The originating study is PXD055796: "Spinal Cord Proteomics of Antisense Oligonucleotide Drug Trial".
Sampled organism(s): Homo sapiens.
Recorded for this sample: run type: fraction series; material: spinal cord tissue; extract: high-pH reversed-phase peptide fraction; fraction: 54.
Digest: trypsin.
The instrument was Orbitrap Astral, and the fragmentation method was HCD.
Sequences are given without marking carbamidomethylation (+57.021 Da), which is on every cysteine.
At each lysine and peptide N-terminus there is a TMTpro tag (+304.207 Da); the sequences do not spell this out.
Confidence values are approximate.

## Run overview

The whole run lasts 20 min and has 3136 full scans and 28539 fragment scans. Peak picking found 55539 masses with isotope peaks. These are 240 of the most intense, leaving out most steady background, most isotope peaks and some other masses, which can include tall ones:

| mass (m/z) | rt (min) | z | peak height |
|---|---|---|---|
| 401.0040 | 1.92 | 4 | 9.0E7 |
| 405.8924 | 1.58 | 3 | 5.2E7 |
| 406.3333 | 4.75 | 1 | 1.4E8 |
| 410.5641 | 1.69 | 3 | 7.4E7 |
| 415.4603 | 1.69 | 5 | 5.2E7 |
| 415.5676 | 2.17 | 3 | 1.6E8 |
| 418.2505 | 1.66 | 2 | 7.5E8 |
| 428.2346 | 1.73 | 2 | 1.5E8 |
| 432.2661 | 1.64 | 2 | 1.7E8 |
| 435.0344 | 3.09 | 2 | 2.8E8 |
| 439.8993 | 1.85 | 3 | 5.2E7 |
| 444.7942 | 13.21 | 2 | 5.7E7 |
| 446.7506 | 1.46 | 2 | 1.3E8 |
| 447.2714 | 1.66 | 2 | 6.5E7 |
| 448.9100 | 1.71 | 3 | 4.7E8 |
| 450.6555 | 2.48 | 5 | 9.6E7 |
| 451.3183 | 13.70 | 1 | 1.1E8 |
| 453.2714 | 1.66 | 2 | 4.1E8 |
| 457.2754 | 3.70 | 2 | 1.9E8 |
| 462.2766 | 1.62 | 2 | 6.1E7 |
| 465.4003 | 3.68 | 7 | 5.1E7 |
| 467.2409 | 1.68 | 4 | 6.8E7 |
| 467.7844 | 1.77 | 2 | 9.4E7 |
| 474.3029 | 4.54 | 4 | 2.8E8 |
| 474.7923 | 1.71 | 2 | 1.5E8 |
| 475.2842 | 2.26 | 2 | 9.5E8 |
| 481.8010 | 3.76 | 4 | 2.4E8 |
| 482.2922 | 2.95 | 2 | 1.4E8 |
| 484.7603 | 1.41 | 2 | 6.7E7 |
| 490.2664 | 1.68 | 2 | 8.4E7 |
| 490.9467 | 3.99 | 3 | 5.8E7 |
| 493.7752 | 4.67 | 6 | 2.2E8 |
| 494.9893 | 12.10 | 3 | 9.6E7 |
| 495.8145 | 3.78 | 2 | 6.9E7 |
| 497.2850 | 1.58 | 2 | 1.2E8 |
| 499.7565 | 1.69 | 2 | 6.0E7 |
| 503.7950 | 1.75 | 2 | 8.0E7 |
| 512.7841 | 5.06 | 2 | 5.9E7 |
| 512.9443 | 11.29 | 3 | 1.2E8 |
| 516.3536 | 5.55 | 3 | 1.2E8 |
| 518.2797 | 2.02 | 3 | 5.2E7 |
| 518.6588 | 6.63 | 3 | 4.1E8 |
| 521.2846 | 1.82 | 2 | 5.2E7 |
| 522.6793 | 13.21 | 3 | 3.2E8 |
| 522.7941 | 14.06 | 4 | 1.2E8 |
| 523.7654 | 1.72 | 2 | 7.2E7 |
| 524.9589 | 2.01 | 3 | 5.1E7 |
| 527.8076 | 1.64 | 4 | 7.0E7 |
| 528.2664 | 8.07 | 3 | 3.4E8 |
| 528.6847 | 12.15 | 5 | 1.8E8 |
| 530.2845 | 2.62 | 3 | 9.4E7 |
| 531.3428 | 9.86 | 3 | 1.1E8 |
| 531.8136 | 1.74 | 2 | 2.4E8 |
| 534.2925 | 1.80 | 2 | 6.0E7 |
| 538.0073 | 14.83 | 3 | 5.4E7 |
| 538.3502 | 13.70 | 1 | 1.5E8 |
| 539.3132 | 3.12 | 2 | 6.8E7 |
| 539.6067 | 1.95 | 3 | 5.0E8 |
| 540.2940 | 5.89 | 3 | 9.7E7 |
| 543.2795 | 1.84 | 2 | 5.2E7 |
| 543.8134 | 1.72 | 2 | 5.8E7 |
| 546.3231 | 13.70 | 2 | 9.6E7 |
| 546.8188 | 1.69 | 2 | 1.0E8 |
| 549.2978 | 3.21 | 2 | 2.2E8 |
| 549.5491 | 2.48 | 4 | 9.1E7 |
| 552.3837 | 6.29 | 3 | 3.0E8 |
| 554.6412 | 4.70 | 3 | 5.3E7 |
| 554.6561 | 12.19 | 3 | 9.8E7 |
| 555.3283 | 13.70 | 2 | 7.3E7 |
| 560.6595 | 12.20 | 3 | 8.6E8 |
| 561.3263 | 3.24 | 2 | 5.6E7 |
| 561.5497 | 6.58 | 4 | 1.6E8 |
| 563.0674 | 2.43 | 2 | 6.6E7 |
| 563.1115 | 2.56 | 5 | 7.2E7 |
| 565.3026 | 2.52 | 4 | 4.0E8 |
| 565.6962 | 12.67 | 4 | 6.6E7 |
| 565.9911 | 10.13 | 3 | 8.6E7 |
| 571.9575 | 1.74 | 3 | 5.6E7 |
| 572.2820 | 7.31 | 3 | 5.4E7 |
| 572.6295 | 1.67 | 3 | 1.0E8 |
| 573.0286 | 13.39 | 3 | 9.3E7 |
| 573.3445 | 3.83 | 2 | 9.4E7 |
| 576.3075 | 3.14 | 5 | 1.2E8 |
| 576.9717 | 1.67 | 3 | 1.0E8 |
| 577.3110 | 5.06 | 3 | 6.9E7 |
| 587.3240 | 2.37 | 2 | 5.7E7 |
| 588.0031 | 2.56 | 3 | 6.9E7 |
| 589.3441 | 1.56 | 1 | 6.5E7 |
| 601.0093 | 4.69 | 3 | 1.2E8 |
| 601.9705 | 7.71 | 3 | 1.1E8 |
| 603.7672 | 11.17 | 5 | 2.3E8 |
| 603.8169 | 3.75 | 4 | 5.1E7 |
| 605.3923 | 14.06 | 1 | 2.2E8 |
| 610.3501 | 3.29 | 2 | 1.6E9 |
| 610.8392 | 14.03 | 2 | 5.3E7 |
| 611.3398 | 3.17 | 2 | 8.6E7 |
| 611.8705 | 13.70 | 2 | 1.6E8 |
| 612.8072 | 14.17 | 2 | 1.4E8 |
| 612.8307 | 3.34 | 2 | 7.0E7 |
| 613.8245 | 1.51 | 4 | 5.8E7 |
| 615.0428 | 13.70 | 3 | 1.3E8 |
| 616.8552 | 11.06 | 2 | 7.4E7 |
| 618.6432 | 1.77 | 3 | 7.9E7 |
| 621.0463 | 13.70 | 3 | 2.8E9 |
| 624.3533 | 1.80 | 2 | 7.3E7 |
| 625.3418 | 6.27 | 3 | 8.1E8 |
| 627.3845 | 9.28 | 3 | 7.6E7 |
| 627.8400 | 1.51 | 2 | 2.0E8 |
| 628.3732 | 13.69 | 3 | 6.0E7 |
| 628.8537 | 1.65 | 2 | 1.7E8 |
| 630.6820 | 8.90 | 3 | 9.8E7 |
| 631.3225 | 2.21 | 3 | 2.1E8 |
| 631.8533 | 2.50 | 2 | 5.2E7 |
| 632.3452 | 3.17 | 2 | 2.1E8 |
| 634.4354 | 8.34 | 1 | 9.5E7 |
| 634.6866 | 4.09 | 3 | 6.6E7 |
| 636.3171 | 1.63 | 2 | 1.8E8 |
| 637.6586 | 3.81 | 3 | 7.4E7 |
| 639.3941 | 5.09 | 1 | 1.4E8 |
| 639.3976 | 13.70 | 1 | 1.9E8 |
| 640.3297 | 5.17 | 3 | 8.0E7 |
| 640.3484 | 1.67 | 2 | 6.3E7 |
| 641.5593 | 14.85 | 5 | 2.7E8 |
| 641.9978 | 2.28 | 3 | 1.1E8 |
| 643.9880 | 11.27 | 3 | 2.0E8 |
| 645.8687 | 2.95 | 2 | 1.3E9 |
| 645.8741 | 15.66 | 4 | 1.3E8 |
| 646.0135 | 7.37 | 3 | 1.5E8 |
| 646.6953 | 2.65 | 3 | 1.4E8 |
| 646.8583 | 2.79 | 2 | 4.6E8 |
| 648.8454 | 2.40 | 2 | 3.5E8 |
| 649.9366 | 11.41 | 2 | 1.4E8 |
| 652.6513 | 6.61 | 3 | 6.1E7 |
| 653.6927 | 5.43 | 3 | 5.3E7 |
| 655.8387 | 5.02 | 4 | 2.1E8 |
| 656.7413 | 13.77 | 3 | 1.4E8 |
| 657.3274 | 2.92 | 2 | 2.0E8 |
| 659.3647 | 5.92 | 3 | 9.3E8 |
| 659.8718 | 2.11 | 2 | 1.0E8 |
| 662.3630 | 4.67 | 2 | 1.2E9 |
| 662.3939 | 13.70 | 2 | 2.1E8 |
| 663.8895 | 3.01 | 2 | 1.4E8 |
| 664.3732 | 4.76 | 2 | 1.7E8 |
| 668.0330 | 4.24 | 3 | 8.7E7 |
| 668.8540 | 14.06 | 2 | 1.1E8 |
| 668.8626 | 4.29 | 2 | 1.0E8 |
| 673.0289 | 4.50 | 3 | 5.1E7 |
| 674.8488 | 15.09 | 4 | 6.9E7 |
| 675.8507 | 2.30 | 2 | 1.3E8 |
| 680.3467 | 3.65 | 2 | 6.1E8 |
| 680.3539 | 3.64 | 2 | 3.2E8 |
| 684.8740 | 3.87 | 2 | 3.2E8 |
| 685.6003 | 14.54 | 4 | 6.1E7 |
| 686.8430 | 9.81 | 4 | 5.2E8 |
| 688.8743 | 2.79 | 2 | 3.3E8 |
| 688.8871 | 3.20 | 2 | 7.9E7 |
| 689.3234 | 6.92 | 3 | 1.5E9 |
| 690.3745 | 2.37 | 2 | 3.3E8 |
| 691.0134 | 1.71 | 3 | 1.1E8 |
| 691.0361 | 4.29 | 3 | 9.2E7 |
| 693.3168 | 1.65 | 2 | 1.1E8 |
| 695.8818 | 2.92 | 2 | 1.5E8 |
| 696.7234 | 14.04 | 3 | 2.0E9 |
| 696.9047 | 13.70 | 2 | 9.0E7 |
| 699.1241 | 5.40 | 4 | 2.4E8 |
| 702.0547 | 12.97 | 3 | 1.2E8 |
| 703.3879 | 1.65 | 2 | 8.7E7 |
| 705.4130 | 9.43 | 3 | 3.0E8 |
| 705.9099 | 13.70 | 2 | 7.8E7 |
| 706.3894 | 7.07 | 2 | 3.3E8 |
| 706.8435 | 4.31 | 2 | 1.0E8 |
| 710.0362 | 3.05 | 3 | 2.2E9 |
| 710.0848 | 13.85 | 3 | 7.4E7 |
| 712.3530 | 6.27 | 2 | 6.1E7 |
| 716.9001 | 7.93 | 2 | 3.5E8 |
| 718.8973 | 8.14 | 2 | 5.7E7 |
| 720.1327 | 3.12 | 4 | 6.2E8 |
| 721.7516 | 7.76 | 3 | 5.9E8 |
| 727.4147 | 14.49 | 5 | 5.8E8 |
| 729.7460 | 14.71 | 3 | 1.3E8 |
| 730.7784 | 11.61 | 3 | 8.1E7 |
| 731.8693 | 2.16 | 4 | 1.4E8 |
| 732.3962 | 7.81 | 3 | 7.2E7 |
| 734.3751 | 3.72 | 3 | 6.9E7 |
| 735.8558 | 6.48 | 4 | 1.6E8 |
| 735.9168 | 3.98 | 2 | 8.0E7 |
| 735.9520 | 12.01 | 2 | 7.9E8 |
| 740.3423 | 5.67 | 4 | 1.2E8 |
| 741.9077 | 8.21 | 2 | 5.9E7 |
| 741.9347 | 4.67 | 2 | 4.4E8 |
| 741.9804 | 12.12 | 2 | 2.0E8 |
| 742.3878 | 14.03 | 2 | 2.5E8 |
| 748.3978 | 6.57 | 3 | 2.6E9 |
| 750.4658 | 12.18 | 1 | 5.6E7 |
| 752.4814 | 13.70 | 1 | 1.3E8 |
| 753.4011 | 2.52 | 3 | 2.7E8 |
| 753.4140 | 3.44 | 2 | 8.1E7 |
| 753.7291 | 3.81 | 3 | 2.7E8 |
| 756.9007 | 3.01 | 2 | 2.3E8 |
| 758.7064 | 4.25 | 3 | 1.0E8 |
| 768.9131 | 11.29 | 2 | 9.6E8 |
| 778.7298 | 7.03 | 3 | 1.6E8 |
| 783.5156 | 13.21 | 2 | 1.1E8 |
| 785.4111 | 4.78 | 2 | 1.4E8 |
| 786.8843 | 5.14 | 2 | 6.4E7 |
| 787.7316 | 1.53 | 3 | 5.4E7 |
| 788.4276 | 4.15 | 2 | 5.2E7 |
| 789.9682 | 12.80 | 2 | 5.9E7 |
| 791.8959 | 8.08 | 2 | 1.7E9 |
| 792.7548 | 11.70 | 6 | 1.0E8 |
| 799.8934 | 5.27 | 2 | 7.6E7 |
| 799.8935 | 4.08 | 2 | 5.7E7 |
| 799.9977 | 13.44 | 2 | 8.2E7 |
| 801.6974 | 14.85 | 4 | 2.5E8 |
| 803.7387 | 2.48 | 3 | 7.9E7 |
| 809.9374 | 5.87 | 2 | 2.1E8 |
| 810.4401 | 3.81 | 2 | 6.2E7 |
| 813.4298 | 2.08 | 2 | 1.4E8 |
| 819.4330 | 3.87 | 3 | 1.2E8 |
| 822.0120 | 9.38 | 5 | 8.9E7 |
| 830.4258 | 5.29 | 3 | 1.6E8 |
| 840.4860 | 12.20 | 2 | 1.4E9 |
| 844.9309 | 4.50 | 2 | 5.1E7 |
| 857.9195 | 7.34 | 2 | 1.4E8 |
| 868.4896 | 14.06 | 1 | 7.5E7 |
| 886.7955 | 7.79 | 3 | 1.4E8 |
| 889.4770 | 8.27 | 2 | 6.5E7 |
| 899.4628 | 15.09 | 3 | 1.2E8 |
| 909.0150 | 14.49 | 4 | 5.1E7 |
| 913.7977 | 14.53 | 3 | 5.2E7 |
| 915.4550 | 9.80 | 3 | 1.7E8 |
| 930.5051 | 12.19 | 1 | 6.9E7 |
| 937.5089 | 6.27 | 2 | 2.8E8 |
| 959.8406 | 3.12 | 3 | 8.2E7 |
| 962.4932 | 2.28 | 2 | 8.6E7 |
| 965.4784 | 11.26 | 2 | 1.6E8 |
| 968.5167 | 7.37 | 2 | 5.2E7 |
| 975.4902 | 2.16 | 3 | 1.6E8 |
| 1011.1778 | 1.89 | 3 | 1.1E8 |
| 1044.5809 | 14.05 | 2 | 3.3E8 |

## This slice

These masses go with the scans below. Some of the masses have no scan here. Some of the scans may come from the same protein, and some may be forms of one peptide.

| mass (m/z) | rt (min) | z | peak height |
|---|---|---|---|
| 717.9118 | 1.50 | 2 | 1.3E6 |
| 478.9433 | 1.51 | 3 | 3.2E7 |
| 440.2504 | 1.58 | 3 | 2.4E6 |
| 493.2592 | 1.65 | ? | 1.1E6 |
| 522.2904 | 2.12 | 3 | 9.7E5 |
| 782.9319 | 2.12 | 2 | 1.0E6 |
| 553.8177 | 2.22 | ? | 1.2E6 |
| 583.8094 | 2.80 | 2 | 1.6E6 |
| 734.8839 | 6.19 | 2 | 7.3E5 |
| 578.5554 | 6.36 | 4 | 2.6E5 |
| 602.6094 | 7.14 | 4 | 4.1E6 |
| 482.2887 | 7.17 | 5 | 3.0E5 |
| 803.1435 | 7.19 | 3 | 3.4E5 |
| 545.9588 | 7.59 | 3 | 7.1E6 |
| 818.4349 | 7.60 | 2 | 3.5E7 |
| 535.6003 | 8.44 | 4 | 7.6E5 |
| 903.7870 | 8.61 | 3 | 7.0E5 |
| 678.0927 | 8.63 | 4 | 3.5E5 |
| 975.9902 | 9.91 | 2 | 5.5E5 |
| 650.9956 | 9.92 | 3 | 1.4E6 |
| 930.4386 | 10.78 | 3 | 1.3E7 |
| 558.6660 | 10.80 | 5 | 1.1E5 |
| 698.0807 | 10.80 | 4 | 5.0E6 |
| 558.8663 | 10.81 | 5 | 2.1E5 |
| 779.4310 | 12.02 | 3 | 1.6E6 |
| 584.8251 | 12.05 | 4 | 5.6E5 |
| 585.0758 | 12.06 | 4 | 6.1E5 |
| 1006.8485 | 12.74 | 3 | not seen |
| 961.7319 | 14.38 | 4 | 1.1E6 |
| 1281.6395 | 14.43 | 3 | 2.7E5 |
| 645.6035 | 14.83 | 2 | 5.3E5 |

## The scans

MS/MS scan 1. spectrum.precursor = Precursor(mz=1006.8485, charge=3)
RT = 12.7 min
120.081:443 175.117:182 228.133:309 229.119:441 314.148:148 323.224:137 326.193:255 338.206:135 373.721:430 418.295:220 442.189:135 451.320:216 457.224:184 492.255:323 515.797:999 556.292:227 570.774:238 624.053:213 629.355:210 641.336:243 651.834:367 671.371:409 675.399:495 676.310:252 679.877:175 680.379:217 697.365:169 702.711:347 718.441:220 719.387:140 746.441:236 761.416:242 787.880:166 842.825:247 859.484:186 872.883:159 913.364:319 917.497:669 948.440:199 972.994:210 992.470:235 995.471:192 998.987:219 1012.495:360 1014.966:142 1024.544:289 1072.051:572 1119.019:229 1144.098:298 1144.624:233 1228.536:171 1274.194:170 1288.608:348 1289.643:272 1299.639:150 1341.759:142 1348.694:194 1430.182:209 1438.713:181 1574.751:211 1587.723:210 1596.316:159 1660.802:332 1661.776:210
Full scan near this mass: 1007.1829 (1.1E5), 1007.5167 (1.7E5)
Matched peaks: 175.117 y1, 641.336 y5, 1012.495 y8, 1288.608 y10, 1660.802 y14, 675.399 b4, 746.441 b5, 917.497 b7, 1144.624 b9, 995.471 y8-17, 718.441 a5, 120.081 immonium F
Match: AGIEAGNINITSGEVFEIEEHISER
P(correct): 90%

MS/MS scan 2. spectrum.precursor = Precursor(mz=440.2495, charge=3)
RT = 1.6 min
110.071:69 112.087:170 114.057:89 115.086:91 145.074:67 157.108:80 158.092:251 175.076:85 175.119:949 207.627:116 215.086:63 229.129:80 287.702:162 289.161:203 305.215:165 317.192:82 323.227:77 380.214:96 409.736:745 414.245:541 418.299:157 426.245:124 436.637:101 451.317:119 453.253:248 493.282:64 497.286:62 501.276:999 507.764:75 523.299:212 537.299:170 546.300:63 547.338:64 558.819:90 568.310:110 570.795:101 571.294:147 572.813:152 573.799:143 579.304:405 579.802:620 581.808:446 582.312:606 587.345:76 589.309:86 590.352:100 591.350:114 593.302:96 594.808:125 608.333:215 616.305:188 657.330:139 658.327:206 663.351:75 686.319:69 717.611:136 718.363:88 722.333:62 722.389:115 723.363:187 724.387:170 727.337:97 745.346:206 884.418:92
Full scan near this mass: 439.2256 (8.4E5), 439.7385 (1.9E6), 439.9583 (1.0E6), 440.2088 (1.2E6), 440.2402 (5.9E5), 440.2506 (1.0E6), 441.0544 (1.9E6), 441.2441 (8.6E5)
Matched peaks: 175.119 y1, 317.192 y3, 414.245 y4, 207.627 y4^2, 501.276 y5, 616.305 y6, 745.346 y7, 418.299 b1, 287.702 b2^2, 409.736 b4^2, 453.253 b5^2, 537.299 b7^2, 572.813 b8^2, 157.108 y1-18, 158.092 y1-17, 229.129 y2-17, 727.337 y7-18, 884.418 y8-17, 112.087 immonium R-17, 305.215 cleaved tag
Match: LREDSPAAR
P(correct): 99%

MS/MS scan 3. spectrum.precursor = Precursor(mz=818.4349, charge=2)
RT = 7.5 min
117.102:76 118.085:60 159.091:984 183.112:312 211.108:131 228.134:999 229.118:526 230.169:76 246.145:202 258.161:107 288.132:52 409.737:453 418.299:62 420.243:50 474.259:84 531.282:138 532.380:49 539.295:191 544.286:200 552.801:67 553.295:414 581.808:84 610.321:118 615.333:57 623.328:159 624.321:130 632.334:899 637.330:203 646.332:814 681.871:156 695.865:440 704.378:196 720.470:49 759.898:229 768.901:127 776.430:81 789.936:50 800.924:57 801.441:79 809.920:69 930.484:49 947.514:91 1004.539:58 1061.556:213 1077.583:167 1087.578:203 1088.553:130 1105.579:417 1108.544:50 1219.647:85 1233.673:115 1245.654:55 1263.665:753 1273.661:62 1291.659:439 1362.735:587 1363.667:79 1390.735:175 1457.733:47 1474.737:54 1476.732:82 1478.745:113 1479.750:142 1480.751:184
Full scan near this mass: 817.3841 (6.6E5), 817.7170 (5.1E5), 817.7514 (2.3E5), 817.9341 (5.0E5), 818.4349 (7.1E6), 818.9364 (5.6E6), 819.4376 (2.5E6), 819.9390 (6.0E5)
Matched peaks: 118.085 y1, 246.145 y2, 632.334 y5, 418.299 b1, 947.514 b5, 474.259 b5^2, 1004.539 b6, 1105.579 b7, 553.295 b7^2, 1291.659 b8, 646.332 b8^2, 1390.735 b9, 695.865 b9^2, 759.898 b10^2, 228.134 y2-18, 229.118 y2-17, 801.441 b4-17, 930.484 b5-17, 1087.578 b7-18, 1088.553 b7-17, 544.286 b7-18^2, 1273.661 b8-18, 637.330 b8-18^2, 1077.583 a7, 1263.665 a8, 1362.735 a9, 809.920 parent-17^2, 288.132 internal-TW, 159.091 immonium W
Match: LREDEGTWVQV
P(correct): 99%

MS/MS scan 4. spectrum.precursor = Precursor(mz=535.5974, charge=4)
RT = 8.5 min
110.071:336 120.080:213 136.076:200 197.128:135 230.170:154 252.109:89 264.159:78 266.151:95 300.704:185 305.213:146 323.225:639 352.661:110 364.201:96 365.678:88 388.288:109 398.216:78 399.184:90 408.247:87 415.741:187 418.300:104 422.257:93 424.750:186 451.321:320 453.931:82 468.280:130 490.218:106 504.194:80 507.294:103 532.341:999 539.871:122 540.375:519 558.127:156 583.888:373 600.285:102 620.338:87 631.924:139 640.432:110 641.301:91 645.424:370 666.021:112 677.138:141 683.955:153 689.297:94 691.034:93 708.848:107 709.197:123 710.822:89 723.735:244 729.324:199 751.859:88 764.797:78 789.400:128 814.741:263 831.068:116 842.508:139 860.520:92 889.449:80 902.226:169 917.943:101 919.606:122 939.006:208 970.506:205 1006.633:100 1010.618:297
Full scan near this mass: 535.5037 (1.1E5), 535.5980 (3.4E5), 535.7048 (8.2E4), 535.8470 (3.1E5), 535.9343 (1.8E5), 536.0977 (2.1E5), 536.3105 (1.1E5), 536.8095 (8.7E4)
Matched peaks: 451.321 y1, 540.375 y4^2, 583.888 y5^2, 640.432 y6^2, 683.955 y7^2, 418.300 b1, 532.341 b2, 645.424 b3, 860.520 b5, 631.924 y6-17^2, 842.508 b5-18, 305.213 cleaved tag
Match: LNIQSLSPVKK
P(correct): 99%

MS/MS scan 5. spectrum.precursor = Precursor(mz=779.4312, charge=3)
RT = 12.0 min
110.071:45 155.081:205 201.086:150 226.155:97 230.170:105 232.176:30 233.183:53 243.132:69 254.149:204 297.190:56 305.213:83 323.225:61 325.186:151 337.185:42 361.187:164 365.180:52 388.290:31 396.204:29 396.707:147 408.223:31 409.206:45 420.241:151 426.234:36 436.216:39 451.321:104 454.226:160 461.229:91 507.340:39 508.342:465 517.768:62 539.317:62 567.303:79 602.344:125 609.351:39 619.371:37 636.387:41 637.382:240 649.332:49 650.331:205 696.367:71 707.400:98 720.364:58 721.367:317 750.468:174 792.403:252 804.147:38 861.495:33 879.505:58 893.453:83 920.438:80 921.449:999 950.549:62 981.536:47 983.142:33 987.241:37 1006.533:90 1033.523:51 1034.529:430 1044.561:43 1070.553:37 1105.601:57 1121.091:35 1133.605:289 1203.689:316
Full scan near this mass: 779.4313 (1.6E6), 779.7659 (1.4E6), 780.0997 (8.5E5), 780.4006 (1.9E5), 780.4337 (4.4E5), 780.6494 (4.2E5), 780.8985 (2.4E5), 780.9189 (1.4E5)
Matched peaks: 451.321 y1, 508.342 y2, 637.382 y3, 750.468 y4, 879.505 y5, 950.549 y6, 1203.689 y9, 602.344 y9^2, 420.241 b1, 650.331 b3, 721.367 b4, 792.403 b5, 921.449 b6, 1034.529 b7, 1133.605 b8, 619.371 y3-18, 861.495 y5-18, 893.453 a6, 1006.533 a7, 1105.601 a8, 155.081 internal-PG, 201.086 internal-EA, 243.132 internal-EL, 254.149 internal-VPG, 325.186 internal-PGVA, 454.226 internal-PGVAE, 305.213 cleaved tag
Match: DTEAAELVPGVAELEGK
P(correct): 99%

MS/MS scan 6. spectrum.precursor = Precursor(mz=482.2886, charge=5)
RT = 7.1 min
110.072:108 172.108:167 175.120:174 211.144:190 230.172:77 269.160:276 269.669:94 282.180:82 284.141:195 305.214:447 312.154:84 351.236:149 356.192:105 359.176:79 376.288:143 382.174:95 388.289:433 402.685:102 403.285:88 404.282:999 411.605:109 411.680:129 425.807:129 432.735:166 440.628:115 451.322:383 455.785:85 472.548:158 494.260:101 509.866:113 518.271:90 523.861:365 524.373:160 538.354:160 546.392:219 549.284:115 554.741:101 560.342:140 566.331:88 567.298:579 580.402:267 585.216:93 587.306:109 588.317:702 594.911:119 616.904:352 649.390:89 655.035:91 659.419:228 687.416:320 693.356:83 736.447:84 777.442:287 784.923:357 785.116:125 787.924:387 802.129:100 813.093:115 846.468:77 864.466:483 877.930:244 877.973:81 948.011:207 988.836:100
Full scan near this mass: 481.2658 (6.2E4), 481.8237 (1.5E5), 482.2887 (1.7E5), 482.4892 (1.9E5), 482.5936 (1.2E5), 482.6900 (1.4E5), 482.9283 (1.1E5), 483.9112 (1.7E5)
Matched peaks: 175.120 y1, 567.298 y5, 777.442 y7, 864.466 y8, 432.735 y8^2, 404.282 b1, 687.416 b3, 616.904 b5^2, 549.284 y5-18, 846.468 y8-18, 376.288 a1, 659.419 a3, 110.072 immonium H, 305.214 cleaved tag
Match: VPWLKPGRSPLPSHAR with an M+1 precursor
P(correct): 65%

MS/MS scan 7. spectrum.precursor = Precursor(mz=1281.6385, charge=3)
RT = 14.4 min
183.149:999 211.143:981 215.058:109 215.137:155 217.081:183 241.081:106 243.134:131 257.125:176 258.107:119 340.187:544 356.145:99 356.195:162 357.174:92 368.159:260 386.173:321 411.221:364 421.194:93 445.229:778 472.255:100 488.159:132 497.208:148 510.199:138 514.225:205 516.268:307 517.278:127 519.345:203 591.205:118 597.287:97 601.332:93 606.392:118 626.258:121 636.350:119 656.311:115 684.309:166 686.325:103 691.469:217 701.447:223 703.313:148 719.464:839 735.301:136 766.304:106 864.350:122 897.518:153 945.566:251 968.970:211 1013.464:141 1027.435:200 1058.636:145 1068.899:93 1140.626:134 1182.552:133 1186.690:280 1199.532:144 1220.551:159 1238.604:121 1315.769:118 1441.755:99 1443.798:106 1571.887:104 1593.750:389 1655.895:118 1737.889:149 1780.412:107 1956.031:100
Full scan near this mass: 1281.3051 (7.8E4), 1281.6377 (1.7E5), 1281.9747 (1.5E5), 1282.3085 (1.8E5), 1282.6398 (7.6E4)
Matched peaks: 445.229 y4, 516.268 y5, 519.345 b2, 719.464 b4, 945.566 b6, 1058.636 b7, 1315.769 b9, 1443.798 b10, 1571.887 b11, 217.081 y2-18, 701.447 b4-18, 691.469 a4, 340.187 internal-LPE, 356.195 internal-QVQ, 514.225 internal-EQQQ, 597.287 internal-PELEQ
Match: TLSLPELEQQQEQQQEQQQEQVQMLAPLES with an M+1 precursor
P(correct): 90%

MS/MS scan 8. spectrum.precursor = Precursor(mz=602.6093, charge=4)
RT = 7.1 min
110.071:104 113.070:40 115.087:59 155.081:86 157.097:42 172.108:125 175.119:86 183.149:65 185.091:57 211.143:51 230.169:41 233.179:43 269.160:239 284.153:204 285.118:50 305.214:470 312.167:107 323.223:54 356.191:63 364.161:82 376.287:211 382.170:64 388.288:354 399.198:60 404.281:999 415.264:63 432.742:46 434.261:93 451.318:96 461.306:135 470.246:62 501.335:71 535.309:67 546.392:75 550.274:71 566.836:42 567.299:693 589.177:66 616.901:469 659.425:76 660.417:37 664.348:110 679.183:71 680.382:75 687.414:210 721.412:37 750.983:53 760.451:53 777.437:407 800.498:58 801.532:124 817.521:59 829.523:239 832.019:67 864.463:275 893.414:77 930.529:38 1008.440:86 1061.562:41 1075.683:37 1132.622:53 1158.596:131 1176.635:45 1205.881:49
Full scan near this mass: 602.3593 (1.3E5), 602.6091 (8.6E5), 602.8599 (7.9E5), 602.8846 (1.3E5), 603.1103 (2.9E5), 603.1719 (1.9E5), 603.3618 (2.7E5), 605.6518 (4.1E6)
Matched peaks: 175.119 y1, 470.246 y4, 567.299 y5, 284.153 y5^2, 680.382 y6, 777.437 y7, 864.463 y8, 432.742 y8^2, 404.281 b1, 501.335 b2, 687.414 b3, 800.498 b4, 616.901 b5^2, 550.274 y5-17, 376.287 a1, 659.425 a3, 155.081 internal-PG, 157.097 internal-SP-28, 183.149 internal-PL-28, 185.091 internal-SP, 211.143 internal-PL, 546.392 internal-LK, 829.523 internal-PWLK, 110.071 immonium H, 305.214 cleaved tag
Match: VPWLKPGRSPLPSHAR with an M+1 precursor
P(correct): 90%

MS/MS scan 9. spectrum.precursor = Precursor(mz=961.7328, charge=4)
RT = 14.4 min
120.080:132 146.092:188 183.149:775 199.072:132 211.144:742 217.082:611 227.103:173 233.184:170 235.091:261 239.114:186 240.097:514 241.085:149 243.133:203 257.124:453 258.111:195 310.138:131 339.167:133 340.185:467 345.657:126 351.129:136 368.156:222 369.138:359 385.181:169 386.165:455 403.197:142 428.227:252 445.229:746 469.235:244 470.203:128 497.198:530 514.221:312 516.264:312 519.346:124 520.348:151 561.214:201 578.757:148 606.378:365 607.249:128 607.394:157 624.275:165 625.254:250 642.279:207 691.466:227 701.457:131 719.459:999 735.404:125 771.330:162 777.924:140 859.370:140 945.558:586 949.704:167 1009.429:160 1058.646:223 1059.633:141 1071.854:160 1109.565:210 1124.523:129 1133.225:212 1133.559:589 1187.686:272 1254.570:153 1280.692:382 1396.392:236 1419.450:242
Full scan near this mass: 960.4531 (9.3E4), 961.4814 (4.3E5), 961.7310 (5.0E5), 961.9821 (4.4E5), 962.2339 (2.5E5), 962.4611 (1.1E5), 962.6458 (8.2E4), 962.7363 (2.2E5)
Matched peaks: 235.091 y2, 445.229 y4, 516.264 y5, 519.346 b2, 606.378 b3, 719.459 b4, 945.558 b6, 1058.646 b7, 1187.686 b8, 217.082 y2-18, 701.457 b4-18, 691.466 a4, 340.185 internal-LPE, 368.156 internal-EQQ-18, 385.181 internal-QQQ, 386.165 internal-EQQ, 514.221 internal-EQQQ, 520.348 b2 isotope
Match: TLSLPELEQQQEQQQEQQQEQVQMLAPLES with an M+2 precursor
P(correct): 90%

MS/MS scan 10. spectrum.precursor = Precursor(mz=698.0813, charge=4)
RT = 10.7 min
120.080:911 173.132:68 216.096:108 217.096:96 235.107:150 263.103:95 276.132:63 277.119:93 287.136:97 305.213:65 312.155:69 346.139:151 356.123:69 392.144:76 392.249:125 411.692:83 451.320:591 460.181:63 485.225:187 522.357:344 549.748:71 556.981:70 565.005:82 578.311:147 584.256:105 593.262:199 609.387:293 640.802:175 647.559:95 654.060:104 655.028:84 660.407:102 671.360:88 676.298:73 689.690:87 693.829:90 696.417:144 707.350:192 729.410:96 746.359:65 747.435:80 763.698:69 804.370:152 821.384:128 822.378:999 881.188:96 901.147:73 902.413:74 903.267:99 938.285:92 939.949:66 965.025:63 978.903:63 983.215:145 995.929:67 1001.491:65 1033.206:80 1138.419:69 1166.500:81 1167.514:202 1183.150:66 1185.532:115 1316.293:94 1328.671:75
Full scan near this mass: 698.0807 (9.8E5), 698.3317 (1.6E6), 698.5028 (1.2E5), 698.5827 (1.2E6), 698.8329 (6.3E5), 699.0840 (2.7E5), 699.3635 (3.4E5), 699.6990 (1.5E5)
Matched peaks: 451.320 y1, 522.357 y2, 609.387 y3, 696.417 y4, 746.359 y11^2, 392.249 b1, 578.311 b3, 707.350 b4, 822.378 b5, 1185.532 b8, 902.413 y14-17^2, 804.370 b5-18, 1167.514 b8-18, 693.829 parent-17^4, 216.096 internal-SQ, 217.096 internal-FS-18, 235.107 internal-FS, 263.103 internal-DF, 276.132 internal-QF, 277.119 internal-FE, 287.136 internal-ASQ, 392.144 internal-EDF, 120.080 immonium F, 305.213 cleaved tag
Match: SGEEDFESLASQFSDCSSAK
P(correct): 99%

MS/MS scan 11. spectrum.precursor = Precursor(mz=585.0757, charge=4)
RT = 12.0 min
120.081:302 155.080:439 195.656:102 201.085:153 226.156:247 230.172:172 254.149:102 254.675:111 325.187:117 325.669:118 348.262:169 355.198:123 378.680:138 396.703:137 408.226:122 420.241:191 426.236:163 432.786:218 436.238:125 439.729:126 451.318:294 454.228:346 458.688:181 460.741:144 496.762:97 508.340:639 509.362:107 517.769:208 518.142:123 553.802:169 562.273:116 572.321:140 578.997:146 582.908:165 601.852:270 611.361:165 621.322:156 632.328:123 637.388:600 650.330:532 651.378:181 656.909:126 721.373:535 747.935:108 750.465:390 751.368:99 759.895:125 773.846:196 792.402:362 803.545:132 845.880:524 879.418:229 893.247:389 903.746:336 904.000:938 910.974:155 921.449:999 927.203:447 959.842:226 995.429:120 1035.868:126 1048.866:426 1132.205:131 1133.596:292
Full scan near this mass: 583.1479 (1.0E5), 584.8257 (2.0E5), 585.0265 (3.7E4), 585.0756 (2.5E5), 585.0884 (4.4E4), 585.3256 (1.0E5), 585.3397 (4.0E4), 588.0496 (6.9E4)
Matched peaks: 451.318 y1, 508.340 y2, 254.675 y2^2, 637.388 y3, 750.465 y4, 420.241 b1, 650.330 b3, 721.373 b4, 792.402 b5, 921.449 b6, 1133.596 b8, 632.328 b3-18, 254.149 internal-VPG, 325.187 internal-PGVA, 454.228 internal-PGVAE
Match: DTEAAELVPGVAELEGK with an M+1 precursor
P(correct): 99%

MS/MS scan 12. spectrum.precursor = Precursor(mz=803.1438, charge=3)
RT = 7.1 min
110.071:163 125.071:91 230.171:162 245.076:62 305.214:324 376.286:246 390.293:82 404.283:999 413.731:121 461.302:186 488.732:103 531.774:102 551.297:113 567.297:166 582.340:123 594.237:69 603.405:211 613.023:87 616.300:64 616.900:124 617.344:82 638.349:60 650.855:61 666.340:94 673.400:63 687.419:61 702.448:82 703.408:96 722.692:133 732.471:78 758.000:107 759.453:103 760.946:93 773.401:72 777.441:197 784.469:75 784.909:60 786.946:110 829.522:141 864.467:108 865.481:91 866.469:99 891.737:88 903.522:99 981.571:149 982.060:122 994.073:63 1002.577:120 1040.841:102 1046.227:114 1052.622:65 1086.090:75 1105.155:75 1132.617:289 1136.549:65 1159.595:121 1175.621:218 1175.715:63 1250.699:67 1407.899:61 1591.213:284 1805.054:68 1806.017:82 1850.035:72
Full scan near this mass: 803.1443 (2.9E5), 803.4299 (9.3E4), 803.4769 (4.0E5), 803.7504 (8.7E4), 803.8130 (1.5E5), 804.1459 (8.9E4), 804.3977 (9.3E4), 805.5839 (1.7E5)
Matched peaks: 567.297 y5, 777.441 y7, 864.467 y8, 1175.621 y11, 1002.577 y15^2, 404.283 b1, 687.419 b3, 616.900 b5^2, 994.073 y15-17^2, 376.286 a1, 732.471 internal-WLK, 829.522 internal-PWLK, 110.071 immonium H, 305.214 cleaved tag
Match: VPWLKPGR(+0.98)SPLPSHAR
P(correct): 40%

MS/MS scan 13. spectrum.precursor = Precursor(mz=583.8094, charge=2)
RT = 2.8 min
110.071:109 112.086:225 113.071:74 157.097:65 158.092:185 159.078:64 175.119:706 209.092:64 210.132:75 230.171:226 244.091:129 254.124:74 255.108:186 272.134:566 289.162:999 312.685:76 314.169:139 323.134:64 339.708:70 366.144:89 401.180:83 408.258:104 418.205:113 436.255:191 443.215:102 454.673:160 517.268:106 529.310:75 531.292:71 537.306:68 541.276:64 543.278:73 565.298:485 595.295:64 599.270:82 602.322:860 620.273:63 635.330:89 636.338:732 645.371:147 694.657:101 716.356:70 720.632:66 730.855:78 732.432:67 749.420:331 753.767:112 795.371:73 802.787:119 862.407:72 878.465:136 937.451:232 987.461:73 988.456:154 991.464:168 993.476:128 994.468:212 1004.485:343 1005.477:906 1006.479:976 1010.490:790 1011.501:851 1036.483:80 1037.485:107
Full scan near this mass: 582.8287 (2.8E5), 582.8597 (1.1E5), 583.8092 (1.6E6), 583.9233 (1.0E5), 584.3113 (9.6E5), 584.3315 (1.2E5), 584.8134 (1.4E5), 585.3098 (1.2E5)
Matched peaks: 175.119 y1, 289.162 y2, 418.205 y3, 531.292 y4, 602.322 y5, 436.255 b1, 565.298 b2, 636.338 b3, 749.420 b4, 878.465 b5, 158.092 y1-17, 272.134 y2-17, 401.180 y3-17, 408.258 a1, 537.306 a2, 314.169 internal-EAL, 443.215 internal-EALE, 112.086 immonium R-17
Match: MEALENR
P(correct): 99%

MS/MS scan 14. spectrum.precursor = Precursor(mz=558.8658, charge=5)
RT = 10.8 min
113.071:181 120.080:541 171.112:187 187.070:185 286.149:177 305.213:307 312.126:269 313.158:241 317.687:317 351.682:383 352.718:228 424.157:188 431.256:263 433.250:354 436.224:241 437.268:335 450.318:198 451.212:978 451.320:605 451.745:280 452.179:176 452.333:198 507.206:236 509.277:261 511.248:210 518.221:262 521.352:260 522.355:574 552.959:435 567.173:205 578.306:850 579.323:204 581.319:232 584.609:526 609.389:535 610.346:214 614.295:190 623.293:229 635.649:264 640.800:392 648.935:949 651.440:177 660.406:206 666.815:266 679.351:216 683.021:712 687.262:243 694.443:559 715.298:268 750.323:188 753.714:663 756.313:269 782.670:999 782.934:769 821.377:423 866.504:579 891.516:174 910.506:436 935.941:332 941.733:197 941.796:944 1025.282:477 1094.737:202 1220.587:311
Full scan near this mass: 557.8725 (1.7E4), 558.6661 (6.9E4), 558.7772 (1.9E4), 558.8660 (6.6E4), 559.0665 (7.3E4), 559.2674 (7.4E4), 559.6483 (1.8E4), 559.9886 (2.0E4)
Matched peaks: 451.320 y1, 522.355 y2, 609.389 y3, 578.306 b3, 431.256 b2-18, 120.080 immonium F, 305.213 cleaved tag
Match: SGEEDFESLASQFSDCSSAK with an M+1 precursor
P(correct): 60%

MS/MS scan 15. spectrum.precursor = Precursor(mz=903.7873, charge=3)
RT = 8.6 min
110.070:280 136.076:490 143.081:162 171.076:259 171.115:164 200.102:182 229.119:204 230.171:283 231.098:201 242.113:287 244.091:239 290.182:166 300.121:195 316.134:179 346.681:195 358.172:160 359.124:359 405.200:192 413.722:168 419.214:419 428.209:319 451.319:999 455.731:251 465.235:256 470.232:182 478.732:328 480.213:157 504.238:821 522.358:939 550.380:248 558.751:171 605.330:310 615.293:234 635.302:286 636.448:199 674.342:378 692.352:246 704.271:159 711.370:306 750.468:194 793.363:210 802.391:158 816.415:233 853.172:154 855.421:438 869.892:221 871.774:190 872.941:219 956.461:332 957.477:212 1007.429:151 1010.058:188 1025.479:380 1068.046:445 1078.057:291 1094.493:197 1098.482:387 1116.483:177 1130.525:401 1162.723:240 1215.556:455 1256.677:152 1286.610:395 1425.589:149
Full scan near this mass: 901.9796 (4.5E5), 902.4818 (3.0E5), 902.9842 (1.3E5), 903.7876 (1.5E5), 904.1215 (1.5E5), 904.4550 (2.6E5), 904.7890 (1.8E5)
Matched peaks: 451.319 y1, 522.358 y2, 750.468 y4, 605.330 b3, 692.352 b4, 855.421 b5, 956.461 b6, 1116.483 b7, 1215.556 b8, 1286.610 b9, 674.342 b4-18, 1098.482 b7-18, 136.076 immonium Y
Match: DQGSYTCVASTELDQDLAK
P(correct): 99%

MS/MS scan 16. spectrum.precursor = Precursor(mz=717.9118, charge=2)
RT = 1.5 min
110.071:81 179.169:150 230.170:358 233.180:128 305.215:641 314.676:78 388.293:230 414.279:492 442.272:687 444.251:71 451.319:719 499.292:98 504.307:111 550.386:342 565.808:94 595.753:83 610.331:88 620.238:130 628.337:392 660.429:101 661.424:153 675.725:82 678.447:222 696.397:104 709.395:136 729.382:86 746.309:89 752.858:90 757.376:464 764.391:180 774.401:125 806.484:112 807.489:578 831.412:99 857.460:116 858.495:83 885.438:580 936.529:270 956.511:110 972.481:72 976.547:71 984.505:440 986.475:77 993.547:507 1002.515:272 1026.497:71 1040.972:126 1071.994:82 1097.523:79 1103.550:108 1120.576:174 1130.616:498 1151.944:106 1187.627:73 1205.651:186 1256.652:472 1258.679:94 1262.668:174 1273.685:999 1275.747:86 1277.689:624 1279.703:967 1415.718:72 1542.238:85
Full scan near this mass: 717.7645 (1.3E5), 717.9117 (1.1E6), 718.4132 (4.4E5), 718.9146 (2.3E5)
Matched peaks: 451.319 y1, 550.386 y2, 678.447 y3, 807.489 y4, 936.529 y5, 993.547 y6, 442.272 b1, 499.292 b2, 628.337 b3, 757.376 b4, 885.438 b5, 984.505 b6, 661.424 y3-17, 610.331 b3-18, 414.279 a1, 729.382 a4, 956.511 a6, 709.395 parent-17^2, 110.071 immonium H, 305.215 cleaved tag
Match: HGEEQVK
P(correct): 99%

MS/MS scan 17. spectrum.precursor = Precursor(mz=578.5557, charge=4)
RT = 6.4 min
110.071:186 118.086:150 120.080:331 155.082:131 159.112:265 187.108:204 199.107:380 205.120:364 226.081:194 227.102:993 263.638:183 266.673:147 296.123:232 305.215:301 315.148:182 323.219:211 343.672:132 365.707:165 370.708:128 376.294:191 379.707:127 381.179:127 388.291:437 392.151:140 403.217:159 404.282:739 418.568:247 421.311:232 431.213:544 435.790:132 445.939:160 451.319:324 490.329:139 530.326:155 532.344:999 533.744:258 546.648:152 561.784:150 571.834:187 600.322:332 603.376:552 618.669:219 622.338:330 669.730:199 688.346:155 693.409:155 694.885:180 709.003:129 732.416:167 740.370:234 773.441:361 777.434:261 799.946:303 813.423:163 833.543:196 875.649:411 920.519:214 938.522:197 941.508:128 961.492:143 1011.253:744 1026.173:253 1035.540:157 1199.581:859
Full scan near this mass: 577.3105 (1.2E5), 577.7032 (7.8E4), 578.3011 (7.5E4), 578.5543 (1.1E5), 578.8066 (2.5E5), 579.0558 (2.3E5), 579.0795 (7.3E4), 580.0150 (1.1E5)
Matched peaks: 118.086 y1, 205.120 y2, 431.213 y4, 404.282 b1, 532.344 b2, 603.376 b3, 732.416 b4, 961.492 b6, 187.108 y2-18, 376.294 a1, 381.179 internal-GPEP, 120.080 immonium F, 305.215 cleaved tag
Match: VQAENDFGKGPEPESV
P(correct): 99%

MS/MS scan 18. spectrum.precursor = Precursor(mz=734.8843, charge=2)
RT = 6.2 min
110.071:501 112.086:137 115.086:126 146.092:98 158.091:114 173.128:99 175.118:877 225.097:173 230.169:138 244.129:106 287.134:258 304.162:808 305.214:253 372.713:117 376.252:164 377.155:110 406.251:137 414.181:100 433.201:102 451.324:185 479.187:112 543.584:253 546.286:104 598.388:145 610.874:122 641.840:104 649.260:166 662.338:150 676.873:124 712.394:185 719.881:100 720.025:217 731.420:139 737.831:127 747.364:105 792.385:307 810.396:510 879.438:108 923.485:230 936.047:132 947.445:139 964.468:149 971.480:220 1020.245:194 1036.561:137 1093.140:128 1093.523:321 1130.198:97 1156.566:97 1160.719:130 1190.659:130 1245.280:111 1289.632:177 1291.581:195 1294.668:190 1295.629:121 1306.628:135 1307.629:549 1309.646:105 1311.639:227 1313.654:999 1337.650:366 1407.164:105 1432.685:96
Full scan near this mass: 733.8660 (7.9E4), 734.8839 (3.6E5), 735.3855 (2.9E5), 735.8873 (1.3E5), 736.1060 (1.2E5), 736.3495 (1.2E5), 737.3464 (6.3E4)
Matched peaks: 175.118 y1, 304.162 y2, 433.201 y3, 546.286 y4, 964.468 y8, 1093.523 y9, 376.252 b1, 810.396 b5, 923.485 b6, 1036.561 b7, 1294.668 b9, 158.091 y1-17, 287.134 y2-17, 947.445 y8-17, 792.385 b5-18, 112.086 immonium R-17, 305.214 cleaved tag
Match: AEMSSILEER
P(correct): 99%

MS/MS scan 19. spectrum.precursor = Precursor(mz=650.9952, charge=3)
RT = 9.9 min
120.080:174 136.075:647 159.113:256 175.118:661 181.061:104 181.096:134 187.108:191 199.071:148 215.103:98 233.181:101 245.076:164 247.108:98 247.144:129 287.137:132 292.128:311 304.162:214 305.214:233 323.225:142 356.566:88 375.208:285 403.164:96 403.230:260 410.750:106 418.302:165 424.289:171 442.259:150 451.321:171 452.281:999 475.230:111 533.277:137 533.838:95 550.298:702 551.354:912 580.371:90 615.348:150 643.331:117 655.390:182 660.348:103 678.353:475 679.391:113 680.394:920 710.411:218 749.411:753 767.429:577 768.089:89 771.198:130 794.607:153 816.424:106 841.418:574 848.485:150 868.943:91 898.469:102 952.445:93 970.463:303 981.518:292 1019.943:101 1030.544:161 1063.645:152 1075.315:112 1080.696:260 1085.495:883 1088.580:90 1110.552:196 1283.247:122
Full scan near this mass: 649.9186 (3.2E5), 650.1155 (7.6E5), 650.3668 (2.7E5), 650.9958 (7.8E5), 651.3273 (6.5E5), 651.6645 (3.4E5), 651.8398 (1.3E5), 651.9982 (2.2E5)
Matched peaks: 175.118 y1, 304.162 y2, 403.230 y3, 550.298 y4, 678.353 y5, 841.418 y6, 970.463 y7, 1085.495 y8, 452.281 b1, 551.354 b2, 680.394 b3, 767.429 b4, 981.518 b6, 1110.552 b7, 287.137 y2-17, 533.277 y4-17, 660.348 y5-18, 952.445 y7-18, 749.411 b4-18, 848.485 b5-18, 424.289 a1, 159.113 internal-SV-28, 187.108 internal-SV, 215.103 internal-VD, 245.076 internal-DE, 247.144 internal-FV, 292.128 internal-YQ, 120.080 immonium F, 136.075 immonium Y, 305.214 cleaved tag
Match: FVESVDEYQFVER
P(correct): 99%

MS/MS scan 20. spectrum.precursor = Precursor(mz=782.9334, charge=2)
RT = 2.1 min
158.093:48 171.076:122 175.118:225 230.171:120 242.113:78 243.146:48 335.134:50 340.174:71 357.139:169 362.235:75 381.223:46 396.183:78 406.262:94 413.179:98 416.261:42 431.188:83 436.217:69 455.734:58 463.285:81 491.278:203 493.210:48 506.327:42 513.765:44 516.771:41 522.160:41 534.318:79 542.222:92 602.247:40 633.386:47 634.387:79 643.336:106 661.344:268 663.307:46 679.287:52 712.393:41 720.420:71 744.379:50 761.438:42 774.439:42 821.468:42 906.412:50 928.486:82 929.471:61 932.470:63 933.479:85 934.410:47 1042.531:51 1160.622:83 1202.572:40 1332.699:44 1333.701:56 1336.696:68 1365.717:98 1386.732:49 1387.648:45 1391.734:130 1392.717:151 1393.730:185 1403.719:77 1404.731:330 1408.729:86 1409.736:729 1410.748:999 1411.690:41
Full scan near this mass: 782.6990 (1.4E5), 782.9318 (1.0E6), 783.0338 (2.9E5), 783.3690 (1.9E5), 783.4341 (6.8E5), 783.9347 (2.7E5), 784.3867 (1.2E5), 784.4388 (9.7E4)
Matched peaks: 175.118 y1, 416.261 y3, 932.470 y8, 406.262 b1, 534.318 b2, 633.386 b3, 720.420 b4, 821.468 b5, 158.093 y1-17, 506.327 a2
Match: TQVSTQAEQLR
P(correct): 90%

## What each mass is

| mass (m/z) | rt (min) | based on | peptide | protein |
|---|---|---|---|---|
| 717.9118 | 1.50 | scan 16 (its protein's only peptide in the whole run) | HGEEQVK | PGAM2 (rests on one peptide) |
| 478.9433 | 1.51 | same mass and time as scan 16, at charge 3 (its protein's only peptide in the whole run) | HGEEQVK | PGAM2 (rests on one peptide) |
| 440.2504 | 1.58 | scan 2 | LREDSPAAR | PRX |
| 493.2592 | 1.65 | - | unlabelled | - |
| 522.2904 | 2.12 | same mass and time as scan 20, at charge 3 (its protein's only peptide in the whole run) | TQVSTQAEQLR | APOA4 (rests on one peptide) |
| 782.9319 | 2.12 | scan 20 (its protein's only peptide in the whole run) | TQVSTQAEQLR | APOA4 (rests on one peptide) |
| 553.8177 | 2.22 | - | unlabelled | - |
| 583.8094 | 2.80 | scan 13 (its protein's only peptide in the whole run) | MEALENR | MATN2 (rests on one peptide) |
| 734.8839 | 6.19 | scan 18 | AEMSSILEER | ATP5F1A |
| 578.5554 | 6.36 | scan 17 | VQAENDFGKGPEPESV | NFASC |
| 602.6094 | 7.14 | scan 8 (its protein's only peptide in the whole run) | VPWLKPGRSPLPSHAR with an M+1 precursor | MBP (rests on one peptide) |
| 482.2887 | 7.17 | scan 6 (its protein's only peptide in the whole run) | VPWLKPGRSPLPSHAR with an M+1 precursor (uncertain) | MBP, if the peptide is right (rests on one peptide) |
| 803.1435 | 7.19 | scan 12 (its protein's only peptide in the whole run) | VPWLKPGR(+0.98)SPLPSHAR (only a guess) | MBP, if the peptide is right (rests on one peptide) |
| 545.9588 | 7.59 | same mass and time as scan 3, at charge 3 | LREDEGTWVQV | MAG |
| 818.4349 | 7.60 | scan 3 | LREDEGTWVQV | MAG |
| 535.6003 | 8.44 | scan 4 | LNIQSLSPVKK | PRX |
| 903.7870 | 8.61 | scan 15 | DQGSYTCVASTELDQDLAK | NFASC |
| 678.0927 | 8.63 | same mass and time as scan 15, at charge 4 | DQGSYTCVASTELDQDLAK | NFASC |
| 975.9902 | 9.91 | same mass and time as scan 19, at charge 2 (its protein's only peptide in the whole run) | FVESVDEYQFVER | MRPL49 (rests on one peptide) |
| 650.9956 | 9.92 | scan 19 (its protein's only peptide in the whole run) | FVESVDEYQFVER | MRPL49 (rests on one peptide) |
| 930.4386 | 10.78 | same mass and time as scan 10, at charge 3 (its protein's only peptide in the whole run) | SGEEDFESLASQFSDCSSAK | PIN1 (rests on one peptide) |
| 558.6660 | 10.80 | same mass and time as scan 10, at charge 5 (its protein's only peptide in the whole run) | SGEEDFESLASQFSDCSSAK | PIN1 (rests on one peptide) |
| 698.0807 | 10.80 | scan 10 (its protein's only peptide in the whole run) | SGEEDFESLASQFSDCSSAK | PIN1 (rests on one peptide) |
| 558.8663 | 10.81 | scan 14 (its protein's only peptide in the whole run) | SGEEDFESLASQFSDCSSAK with an M+1 precursor (uncertain) | PIN1, if the peptide is right (rests on one peptide) |
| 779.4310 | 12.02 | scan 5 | DTEAAELVPGVAELEGK | PRX |
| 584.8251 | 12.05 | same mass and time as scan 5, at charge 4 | DTEAAELVPGVAELEGK | PRX |
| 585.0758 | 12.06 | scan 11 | DTEAAELVPGVAELEGK with an M+1 precursor | PRX |
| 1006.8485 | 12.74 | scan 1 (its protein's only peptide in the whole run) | AGIEAGNINITSGEVFEIEEHISER | PRPF4 (rests on one peptide) |
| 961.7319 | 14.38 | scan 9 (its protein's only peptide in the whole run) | TLSLPELEQQQEQQQEQQQEQVQMLAPLES with an M+2 precursor | APOA4 (rests on one peptide) |
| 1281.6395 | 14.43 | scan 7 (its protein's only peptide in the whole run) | TLSLPELEQQQEQQQEQQQEQVQMLAPLES with an M+1 precursor | APOA4 (rests on one peptide) |
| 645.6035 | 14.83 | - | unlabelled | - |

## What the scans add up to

- Scans 2, 4, 5 and 11: 3 peptides of Periaxin (PRX, Q9BXM0). These scans cover residues 47-55, 127-137 and 1032-1048 of its 1461 residues.
- Scans 7, 9 and 20: 2 peptides of Apolipoprotein A-IV (APOA4, P06727). These scans cover residues 144-154 and 367-396 of its 396 residues.
- Scans 15 and 17: 2 peptides of Neurofascin (NFASC, O94856). These scans cover residues 586-604 and 801-816 of its 1347 residues.